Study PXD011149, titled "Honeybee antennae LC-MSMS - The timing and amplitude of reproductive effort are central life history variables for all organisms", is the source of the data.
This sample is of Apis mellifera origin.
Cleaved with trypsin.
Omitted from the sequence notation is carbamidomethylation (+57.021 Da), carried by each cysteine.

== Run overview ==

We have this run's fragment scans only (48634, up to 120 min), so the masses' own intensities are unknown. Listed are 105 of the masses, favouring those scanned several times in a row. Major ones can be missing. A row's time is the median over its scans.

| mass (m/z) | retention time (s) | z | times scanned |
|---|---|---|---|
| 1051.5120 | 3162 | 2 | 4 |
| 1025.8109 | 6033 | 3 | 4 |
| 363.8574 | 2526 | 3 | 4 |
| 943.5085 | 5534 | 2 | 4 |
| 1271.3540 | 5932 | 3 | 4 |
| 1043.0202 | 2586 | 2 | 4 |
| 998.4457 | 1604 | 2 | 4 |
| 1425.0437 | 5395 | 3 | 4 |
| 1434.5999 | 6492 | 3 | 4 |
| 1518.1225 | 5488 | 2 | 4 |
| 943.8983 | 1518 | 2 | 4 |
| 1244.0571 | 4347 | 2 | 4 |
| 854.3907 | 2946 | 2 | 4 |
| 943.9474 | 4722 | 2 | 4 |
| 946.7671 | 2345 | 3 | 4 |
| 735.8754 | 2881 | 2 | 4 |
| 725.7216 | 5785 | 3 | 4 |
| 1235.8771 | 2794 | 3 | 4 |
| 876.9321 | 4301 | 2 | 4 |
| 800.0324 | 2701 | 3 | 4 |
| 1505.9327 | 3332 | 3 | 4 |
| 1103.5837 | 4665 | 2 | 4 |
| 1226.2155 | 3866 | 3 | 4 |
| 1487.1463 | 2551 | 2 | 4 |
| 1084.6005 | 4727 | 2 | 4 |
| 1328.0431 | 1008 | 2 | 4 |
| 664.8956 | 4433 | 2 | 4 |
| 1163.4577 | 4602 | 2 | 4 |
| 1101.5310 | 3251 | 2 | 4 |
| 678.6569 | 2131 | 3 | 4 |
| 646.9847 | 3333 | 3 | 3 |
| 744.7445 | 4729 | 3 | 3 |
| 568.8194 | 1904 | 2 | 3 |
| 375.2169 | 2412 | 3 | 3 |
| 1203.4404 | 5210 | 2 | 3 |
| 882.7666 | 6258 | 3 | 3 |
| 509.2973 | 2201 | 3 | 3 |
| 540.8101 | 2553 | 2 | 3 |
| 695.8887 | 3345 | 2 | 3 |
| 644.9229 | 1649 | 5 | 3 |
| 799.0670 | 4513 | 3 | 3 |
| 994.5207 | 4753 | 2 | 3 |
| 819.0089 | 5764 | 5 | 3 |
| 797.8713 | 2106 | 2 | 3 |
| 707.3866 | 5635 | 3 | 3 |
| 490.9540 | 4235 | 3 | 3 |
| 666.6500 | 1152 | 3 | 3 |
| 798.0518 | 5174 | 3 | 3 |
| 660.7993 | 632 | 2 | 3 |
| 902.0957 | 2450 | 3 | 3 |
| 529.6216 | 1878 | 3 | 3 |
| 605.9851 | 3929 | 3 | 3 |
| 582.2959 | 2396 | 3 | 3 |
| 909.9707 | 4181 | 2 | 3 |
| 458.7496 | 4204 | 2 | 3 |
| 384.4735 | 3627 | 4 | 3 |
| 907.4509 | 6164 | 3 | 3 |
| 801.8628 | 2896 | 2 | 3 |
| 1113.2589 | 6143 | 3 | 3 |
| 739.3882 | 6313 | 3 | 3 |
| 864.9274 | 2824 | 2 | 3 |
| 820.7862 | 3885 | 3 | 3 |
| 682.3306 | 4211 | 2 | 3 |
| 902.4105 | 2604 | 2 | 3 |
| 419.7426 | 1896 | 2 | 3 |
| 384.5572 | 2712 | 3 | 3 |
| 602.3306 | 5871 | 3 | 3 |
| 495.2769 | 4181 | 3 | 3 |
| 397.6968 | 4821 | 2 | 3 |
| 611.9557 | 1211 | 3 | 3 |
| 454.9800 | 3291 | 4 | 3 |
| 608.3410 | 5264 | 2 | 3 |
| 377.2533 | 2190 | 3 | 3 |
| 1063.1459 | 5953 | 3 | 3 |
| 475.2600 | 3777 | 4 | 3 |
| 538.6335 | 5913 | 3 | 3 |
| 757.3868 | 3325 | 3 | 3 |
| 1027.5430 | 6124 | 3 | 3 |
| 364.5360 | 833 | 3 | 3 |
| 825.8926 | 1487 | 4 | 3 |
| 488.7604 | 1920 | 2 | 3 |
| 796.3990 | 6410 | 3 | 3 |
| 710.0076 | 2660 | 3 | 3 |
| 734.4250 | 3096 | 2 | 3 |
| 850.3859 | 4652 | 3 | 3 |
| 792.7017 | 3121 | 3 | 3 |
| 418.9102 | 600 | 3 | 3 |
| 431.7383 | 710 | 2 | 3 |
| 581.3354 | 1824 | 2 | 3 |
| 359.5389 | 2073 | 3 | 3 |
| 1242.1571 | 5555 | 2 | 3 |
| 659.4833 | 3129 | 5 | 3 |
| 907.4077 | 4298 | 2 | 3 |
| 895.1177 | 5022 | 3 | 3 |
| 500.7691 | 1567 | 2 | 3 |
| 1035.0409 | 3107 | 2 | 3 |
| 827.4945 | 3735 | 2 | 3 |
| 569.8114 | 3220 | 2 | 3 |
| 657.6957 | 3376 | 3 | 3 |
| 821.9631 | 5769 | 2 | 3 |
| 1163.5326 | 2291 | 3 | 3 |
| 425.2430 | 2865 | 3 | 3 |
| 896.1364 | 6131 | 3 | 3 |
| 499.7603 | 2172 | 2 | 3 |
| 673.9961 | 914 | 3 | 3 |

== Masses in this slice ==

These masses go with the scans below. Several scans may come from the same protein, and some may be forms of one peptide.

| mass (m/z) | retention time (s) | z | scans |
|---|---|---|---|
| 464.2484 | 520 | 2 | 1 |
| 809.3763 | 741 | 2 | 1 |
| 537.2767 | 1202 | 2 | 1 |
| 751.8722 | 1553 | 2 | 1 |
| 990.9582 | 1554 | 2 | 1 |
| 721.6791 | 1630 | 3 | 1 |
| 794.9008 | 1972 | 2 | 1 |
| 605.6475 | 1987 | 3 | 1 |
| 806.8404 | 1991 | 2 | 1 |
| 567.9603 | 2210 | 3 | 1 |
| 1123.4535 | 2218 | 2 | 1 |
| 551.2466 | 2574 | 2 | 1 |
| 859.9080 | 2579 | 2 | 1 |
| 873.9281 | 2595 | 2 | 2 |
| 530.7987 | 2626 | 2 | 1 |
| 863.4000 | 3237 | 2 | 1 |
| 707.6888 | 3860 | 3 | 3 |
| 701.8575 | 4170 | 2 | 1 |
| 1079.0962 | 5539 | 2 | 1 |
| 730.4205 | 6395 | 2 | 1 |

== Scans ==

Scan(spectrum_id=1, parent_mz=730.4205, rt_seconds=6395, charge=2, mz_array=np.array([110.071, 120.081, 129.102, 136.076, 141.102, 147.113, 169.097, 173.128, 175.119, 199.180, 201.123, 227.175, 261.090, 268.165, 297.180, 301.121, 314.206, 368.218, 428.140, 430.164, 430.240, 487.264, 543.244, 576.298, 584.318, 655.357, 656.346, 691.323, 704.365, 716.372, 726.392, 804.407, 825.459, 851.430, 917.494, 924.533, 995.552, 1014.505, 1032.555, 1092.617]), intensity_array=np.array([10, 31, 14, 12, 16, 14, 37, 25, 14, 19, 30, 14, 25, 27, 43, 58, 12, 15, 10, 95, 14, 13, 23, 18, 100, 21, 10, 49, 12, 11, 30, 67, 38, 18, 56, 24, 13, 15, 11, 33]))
Identified fragments: no ion series assigned
Proposed peptide: no peptide assigned

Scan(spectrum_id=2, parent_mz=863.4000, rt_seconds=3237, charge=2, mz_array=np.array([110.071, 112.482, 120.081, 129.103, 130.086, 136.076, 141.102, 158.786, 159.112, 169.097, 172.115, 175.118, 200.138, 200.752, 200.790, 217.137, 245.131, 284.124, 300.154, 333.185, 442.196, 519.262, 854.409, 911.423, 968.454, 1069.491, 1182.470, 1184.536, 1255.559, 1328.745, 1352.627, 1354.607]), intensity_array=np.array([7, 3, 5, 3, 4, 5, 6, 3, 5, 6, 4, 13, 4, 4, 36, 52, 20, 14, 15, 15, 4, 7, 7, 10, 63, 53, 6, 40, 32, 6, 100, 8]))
Identified fragments:
175.118  y1
333.185  y3
519.262  y4
854.409  y7
911.423  y8
968.454  y9
1069.491  y10
1184.536  y11
1255.559  y12
1352.627  y13
245.131  b2
217.137  a2
141.102  int(PA-28)
169.097  int(PA)
284.124  int(PAD)
120.081  F immonium
Proposed peptide: MLEPADTGGSTFWGTR
How sure: very high

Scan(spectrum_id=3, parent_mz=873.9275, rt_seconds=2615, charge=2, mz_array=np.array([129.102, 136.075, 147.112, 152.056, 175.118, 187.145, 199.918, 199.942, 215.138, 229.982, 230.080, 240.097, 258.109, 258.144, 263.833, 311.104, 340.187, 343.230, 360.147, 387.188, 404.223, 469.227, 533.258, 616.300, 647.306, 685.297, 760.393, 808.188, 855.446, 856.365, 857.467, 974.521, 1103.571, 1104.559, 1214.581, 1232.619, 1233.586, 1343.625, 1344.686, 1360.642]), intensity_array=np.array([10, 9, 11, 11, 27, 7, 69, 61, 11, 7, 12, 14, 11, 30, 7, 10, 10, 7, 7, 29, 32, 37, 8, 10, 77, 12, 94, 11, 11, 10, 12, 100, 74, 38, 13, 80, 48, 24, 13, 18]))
Identified fragments:
175.118  y1
404.223  y4
533.258  y5
647.306  y6
760.393  y7
974.521  y9
1103.571  y10
1232.619  y11
258.144  b3
387.188  b4
1214.581  b11
1343.625  b12
856.365  b8-18
187.145  int(TL-28)
215.138  int(TL)
240.097  int(EQ-18)
258.109  int(EQ)
Proposed peptide: SGIEQEETLLNESAAR
How sure: very high

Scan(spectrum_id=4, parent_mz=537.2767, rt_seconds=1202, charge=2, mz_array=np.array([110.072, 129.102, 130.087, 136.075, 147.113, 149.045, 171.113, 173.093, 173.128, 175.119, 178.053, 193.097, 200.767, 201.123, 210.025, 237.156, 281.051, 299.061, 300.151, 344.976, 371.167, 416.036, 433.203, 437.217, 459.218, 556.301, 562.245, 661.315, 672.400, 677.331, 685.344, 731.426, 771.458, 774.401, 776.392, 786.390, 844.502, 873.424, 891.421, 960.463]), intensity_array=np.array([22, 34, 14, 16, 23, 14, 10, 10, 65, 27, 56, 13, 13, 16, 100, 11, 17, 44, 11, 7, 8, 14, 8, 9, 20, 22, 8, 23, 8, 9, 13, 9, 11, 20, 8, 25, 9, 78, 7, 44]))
Identified fragments:
175.119  y1
433.203  y3
562.245  y4
661.315  y5
774.401  y6
960.463  y8
171.113  b2
300.151  b3
Proposed peptide: IGELVEEER
How sure: very high

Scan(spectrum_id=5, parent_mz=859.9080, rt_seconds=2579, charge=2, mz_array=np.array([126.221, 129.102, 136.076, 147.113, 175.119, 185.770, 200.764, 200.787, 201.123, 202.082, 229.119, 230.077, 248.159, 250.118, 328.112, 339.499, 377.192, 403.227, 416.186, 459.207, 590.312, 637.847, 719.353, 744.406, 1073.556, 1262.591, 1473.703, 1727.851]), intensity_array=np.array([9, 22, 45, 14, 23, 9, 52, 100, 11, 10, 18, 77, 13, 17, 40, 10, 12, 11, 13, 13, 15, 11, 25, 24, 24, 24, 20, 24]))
Identified fragments: no ion series assigned
Proposed peptide: unidentified

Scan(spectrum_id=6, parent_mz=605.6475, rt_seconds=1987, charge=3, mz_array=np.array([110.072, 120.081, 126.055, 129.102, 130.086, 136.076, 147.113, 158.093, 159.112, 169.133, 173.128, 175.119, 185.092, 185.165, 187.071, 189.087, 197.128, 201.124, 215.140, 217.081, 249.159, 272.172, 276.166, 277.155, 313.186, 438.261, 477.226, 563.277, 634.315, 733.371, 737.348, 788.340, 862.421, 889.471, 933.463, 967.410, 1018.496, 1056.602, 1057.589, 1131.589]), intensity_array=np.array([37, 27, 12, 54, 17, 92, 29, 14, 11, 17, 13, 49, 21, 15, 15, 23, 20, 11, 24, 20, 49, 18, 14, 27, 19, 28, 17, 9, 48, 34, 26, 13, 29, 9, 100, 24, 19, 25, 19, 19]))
Identified fragments: no ion series assigned
Proposed peptide: no peptide assigned

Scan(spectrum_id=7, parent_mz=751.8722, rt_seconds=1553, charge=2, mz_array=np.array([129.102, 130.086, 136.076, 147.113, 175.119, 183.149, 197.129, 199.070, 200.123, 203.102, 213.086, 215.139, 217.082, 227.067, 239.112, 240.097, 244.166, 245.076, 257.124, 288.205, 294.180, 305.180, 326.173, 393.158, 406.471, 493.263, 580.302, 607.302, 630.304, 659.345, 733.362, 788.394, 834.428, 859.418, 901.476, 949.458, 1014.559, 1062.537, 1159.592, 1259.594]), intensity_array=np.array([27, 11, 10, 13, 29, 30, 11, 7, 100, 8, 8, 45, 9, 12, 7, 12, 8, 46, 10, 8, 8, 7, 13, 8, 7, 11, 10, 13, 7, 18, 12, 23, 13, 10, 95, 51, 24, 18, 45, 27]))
Identified fragments:
147.113  y1
305.180  y3
493.263  y5
607.302  y6
834.428  y8
949.458  y9
1062.537  y10
1159.592  y11
580.302  y11^2
245.076  b2
129.102  y1-18
130.086  y1-17
227.067  b2-18
217.082  a2
326.173  int(PLD)
Proposed peptide: EDVPLDNLNTSGTK
How sure: very high

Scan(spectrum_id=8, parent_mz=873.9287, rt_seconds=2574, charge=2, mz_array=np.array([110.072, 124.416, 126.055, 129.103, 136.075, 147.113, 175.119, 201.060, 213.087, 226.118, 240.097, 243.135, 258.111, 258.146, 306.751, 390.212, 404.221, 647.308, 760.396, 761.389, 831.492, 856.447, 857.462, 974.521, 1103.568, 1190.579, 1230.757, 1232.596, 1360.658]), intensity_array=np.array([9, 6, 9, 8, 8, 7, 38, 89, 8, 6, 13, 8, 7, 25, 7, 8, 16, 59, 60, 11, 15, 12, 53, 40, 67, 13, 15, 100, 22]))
Same precursor as scan 3. The peaks in common include that scan's b3, y1, y4, y6, y7, y9, y10 and y11.
Identified fragments:
175.119  y1
404.221  y4
647.308  y6
760.396  y7
974.521  y9
1103.568  y10
1232.596  y11
1360.658  y12
258.146  b3
856.447  y8-17
243.135  int(IE)
Proposed peptide: SGIEQEETLLNESAAR
How sure: very high

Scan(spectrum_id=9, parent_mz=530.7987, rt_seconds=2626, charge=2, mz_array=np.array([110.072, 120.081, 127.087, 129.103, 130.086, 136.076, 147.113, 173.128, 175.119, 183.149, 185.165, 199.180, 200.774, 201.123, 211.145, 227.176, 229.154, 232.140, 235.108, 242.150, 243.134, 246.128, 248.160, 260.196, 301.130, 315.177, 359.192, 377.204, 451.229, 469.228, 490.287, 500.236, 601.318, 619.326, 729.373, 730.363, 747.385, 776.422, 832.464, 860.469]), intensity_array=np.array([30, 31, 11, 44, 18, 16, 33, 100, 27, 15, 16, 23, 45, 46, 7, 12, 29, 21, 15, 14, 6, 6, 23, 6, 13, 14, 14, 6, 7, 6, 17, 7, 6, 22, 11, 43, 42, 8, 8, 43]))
Identified fragments:
147.113  y1
248.160  y2
377.204  y3
490.287  y4
619.326  y5
747.385  y6
860.469  y7
201.123  b2
129.103  y1-18
130.086  y1-17
359.192  y3-18
601.318  y5-18
729.373  y6-18
730.363  y6-17
173.128  a2
199.180  int(LI-28)
227.176  int(LI)
242.150  int(IQ)
243.134  int(EL)
500.236  int(QELE)
Proposed peptide: SLIQELETK
How sure: very high

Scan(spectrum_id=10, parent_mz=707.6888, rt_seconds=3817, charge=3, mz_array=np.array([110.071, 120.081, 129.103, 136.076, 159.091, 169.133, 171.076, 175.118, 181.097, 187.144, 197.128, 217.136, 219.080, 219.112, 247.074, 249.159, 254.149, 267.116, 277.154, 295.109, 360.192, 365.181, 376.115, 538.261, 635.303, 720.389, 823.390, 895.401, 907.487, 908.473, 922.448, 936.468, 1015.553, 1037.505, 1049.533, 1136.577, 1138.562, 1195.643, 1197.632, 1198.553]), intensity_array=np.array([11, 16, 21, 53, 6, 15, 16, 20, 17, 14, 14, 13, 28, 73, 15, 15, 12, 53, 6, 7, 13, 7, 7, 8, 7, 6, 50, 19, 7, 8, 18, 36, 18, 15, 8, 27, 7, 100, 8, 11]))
Identified fragments: no ion series assigned
Proposed peptide: none found

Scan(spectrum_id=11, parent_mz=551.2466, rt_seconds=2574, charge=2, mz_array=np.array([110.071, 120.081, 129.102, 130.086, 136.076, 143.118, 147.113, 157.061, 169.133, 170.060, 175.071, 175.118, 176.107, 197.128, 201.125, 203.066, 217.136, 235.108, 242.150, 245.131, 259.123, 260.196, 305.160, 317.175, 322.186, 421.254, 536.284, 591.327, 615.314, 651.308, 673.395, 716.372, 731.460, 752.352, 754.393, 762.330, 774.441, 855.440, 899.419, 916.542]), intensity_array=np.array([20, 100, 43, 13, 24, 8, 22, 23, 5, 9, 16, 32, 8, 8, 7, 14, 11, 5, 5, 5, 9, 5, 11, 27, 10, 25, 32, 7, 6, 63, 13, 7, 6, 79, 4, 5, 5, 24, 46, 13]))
Identified fragments:
175.118  y1
322.186  y2
421.254  y3
536.284  y4
651.308  y5
752.352  y6
899.419  y7
203.066  b2
305.160  y2-17
175.071  a2
120.081  F immonium
Proposed peptide: SDFTDDVFR
How sure: very high

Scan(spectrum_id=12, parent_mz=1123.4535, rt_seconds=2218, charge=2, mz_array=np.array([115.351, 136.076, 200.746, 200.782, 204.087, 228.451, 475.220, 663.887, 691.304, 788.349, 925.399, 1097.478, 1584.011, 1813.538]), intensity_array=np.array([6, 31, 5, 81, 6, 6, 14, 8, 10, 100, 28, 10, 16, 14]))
Identified fragments:
691.304  y6
788.349  y7
925.399  y8
1097.478  y10
475.220  b4
136.076  Y immonium
Proposed peptide: [Gln->pyro-Glu]-QSLYDEDSLDGDHPSENEGR
How sure: high

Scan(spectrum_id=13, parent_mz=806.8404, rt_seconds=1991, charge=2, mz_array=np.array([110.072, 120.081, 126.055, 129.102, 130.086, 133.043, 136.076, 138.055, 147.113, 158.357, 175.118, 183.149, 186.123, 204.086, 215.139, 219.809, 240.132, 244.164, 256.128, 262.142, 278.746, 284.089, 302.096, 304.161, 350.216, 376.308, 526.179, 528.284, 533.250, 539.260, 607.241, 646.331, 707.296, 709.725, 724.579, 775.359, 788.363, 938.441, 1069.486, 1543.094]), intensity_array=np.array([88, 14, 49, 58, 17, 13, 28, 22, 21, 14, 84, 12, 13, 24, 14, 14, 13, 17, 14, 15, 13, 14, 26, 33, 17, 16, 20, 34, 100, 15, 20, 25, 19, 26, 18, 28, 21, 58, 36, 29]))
Identified fragments:
175.118  y1
533.250  y4
646.331  y5
938.441  y7
1069.486  y8
302.096  b3
284.089  b3-18
526.179  b5-18
133.043  C(cam) immonium
136.076  Y immonium
Proposed peptide: EGDNQMYELPTCR
How sure: very high

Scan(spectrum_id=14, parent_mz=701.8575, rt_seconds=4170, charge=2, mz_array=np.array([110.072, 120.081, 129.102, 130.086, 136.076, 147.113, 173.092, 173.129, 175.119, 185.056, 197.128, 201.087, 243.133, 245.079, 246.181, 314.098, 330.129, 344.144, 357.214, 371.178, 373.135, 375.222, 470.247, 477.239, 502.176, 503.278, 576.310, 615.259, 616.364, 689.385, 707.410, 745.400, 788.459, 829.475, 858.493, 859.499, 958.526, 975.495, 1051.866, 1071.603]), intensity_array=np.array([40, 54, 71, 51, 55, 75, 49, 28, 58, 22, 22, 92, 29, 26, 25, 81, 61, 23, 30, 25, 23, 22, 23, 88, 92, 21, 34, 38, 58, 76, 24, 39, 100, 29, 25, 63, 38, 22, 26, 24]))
Identified fragments:
147.113  y1
246.181  y2
375.222  y3
503.278  y4
616.364  y5
829.475  y7
958.526  y8
1071.603  y9
129.102  y1-18
130.086  y1-17
357.214  y3-18
185.056  b2-18
314.098  b3-18
Proposed peptide: DSELENVLQEVK
How sure: very high

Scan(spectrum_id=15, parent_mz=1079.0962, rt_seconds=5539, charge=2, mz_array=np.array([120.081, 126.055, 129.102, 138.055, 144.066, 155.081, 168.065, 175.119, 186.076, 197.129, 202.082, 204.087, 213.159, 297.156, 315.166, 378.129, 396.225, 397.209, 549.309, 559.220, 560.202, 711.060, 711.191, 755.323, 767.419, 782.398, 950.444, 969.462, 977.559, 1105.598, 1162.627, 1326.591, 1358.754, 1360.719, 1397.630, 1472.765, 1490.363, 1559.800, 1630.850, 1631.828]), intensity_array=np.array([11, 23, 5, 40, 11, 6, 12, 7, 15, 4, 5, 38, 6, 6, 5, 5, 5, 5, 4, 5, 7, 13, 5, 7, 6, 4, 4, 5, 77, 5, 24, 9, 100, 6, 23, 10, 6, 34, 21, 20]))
Identified fragments:
175.119  y1
549.309  y4
767.419  y6
977.559  y8
1105.598  y9
1162.627  y10
1358.754  y12
1630.850  y15
213.159  b2
396.225  b4-18
397.209  b4-17
782.398  b8-17
197.129  int(PV)
202.082  int(NS)
297.156  int(LNS-18)
315.166  int(LNS)
120.081  F immonium
Proposed peptide: VLNSIASNPVGQPLAFNFLR
How sure: high

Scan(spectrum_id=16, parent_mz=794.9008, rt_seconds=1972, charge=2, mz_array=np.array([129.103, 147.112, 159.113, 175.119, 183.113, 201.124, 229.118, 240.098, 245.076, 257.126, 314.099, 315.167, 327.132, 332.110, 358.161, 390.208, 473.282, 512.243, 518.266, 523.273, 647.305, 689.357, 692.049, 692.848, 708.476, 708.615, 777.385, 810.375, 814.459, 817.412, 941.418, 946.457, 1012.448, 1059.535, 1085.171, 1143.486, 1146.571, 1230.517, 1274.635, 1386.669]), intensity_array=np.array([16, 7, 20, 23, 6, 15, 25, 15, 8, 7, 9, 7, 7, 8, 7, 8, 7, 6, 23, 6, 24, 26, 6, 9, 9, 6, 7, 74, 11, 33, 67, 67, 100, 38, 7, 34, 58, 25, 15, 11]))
Identified fragments:
175.119  y1
473.282  y4
689.357  y6
817.412  y7
946.457  y8
1059.535  y9
1146.571  y10
1274.635  y11
315.167  b3
692.848  y12-18^2
512.243  b5-18
159.113  a2
Proposed peptide: SVQQSIEQSEANIR
How sure: very high
Probable co-eluting peptide: LDESMAMYEQSQR (2+, m/z 794.34): b2 229.118, b3 358.161, y3 390.208, y4 518.266, y5 647.305, y6 810.375, y7 941.418, y8 1012.448, y9 1143.486, y10 1230.517

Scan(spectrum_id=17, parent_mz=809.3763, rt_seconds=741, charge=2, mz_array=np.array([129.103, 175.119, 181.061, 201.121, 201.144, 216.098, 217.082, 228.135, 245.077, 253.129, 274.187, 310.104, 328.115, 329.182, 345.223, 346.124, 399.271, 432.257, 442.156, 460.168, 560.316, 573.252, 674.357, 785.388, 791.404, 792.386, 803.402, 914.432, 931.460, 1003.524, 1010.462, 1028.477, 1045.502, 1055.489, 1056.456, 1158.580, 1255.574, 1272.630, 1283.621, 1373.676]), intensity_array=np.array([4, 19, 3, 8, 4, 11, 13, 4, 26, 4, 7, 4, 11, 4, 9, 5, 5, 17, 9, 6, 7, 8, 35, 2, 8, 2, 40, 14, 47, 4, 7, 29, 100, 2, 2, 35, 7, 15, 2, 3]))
Identified fragments:
175.119  y1
274.187  y2
345.223  y3
432.257  y4
560.316  y5
674.357  y6
803.402  y7
931.460  y8
1045.502  y9
1158.580  y10
1272.630  y11
1373.676  y12
245.077  b2
346.124  b3
460.168  b4
573.252  b5
785.388  y7-18
914.432  y8-17
1028.477  y9-17
328.115  b3-18
442.156  b4-18
217.082  a2
216.098  int(TN)
228.135  int(NL)
329.182  int(TNL)
Proposed peptide: DETNLNQENQSAVR
How sure: very high

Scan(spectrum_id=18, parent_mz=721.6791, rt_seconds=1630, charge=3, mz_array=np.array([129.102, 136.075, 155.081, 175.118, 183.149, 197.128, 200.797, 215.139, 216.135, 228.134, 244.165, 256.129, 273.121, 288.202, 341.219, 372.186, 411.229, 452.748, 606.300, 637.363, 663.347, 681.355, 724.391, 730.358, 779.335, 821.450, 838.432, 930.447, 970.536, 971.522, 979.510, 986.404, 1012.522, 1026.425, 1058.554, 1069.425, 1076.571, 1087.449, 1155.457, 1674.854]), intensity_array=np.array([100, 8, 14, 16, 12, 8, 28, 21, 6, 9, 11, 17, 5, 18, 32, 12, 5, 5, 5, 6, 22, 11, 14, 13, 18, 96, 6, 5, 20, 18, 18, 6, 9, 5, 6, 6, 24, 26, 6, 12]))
Identified fragments:
175.118  y1
288.202  y2
637.363  y5
724.391  y6
821.450  y7
411.229  y7^2
979.510  y9
1076.571  y10
986.404  b10
1087.449  b11
452.748  y8-18^2
1058.554  y10-18
1069.425  b11-18
256.129  int(GTP)
136.075  Y immonium
Proposed peptide: KPGEGEESDGTPGTPSSVYLR
How sure: high

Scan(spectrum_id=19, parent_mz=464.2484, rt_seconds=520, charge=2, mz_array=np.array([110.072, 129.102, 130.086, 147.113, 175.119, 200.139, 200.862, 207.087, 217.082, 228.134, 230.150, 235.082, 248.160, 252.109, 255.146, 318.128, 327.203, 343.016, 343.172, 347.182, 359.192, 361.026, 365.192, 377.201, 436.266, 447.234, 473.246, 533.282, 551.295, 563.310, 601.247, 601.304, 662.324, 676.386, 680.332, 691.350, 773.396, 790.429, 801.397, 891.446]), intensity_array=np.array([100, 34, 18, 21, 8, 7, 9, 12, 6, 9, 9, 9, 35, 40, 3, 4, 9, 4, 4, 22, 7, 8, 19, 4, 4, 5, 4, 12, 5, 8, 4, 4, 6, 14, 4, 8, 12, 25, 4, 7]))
Identified fragments:
147.113  y1
248.160  y2
377.201  y3
676.386  y6
790.429  y7
252.109  b2
365.192  b3
551.295  b5
680.332  b6
129.102  y1-18
130.086  y1-17
230.150  y2-18
359.192  y3-18
773.396  y7-17
235.082  b2-17
347.182  b3-18
447.234  b4-17
533.282  b5-18
662.324  b6-18
200.139  int(NL-28)
217.082  int(SE)
228.134  int(NL)
318.128  int(SET)
327.203  int(NLV)
110.072  H immonium
Proposed peptide: HNLVSETK
How sure: very high

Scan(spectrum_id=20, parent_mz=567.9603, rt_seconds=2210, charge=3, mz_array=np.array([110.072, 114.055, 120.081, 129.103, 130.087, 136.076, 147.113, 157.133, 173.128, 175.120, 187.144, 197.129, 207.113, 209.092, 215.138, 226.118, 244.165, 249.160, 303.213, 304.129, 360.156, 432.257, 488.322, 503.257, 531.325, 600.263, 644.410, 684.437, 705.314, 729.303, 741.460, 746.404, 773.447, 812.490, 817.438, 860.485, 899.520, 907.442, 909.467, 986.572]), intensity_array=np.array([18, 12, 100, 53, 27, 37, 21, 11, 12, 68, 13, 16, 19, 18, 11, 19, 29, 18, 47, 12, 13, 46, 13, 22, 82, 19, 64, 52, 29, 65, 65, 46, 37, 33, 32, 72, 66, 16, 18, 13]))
Identified fragments:
175.120  y1
303.213  y2
432.257  y3
531.325  y4
644.410  y5
773.447  y6
860.485  y7
114.055  b1
600.263  b5
729.303  b6
Proposed peptide: [Acetyl]-ADNKEEISELVEKR
How sure: very high

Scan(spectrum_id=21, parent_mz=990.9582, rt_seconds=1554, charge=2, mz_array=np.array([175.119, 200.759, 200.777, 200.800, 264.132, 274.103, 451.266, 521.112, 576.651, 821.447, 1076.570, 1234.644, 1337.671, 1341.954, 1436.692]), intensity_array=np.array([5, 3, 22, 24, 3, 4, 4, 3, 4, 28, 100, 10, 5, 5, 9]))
Identified fragments:
175.119  y1
451.266  y3
821.447  y7
1076.570  y10
1234.644  y12
1436.692  y14
274.103  int(SGE)
Proposed peptide: AASGEESDGTPGTPSSVYLR
How sure: high

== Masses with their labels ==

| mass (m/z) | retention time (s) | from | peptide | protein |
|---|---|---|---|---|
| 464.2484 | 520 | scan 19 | HNLVSETK | Inner centromere protein isoform X20 (A0A7M7L0Z1) |
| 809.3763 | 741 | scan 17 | DETNLNQENQSAVR | Inner centromere protein isoform X20 (A0A7M7L0Z1) |
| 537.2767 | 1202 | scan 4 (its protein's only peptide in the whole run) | IGELVEEER | Cytochrome b5 (A0A7M7R711) (rests on one peptide) |
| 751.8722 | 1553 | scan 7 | EDVPLDNLNTSGTK | Ubiquitin carboxyl-terminal hydrolase 7 (A0A7M7MQF9) |
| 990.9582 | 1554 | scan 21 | AASGEESDGTPGTPSSVYLR | Inner centromere protein isoform X20 (A0A7M7L0Z1) |
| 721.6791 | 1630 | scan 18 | KPGEGEESDGTPGTPSSVYLR | a variant or close relative of Inner centromere protein isoform X20 (A0A7M7L0Z1) |
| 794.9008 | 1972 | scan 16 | SVQQSIEQSEANIR | Aminopeptidase (A0A7M7GTC0) |
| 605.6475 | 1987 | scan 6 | not assigned | - |
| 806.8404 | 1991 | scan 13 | EGDNQMYELPTCR | Ubiquitin carboxyl-terminal hydrolase 7 (A0A7M7MQF9) |
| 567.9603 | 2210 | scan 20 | [Acetyl]-ADNKEEISELVEKR | Inner centromere protein isoform X20 (A0A7M7L0Z1) |
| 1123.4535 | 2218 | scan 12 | [Gln->pyro-Glu]-QSLYDEDSLDGDHPSENEGR | Inner centromere protein isoform X20 (A0A7M7L0Z1) |
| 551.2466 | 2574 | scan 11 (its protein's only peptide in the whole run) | SDFTDDVFR | Uncharacterized protein LOC100578515 isoform X1 (A0A7M7MTQ7) (rests on one peptide) |
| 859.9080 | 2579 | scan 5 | not assigned | - |
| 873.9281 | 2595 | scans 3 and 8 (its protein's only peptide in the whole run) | SGIEQEETLLNESAAR | Protein bicaudal D isoform X1 (A0A7M7GNI3) (rests on one peptide) |
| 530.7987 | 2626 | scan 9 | SLIQELETK | Signal transducer and activator of transcription (A0A7M7R9V1) |
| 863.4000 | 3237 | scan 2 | MLEPADTGGSTFWGTR | Inner centromere protein isoform X20 (A0A7M7L0Z1) |
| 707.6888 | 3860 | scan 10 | not assigned | - |
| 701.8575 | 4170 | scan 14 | DSELENVLQEVK | Ubiquitin carboxyl-terminal hydrolase 7 (A0A7M7MQF9) |
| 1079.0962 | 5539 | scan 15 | VLNSIASNPVGQPLAFNFLR | Aminopeptidase (A0A7M7GTC0) |
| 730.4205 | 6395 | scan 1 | not assigned | - |

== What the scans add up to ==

- Scans 2, 12, 17, 18, 19, 20 and 21: 7 peptides of Inner centromere protein isoform X20 (LOC408685, A0A7M7L0Z1) or of its close relatives.
- Scans 7, 13 and 14: 3 peptides of Ubiquitin carboxyl-terminal hydrolase 7 (LOC409332, A0A7M7MQF9). These scans cover residues 525-536, 773-785 and 956-969 of its 1111 residues.
- Scans 15 and 16: 2 peptides of Aminopeptidase (412808, A0A7M7GTC0). These scans cover residues 890-909 and 963-976 of its 994 residues.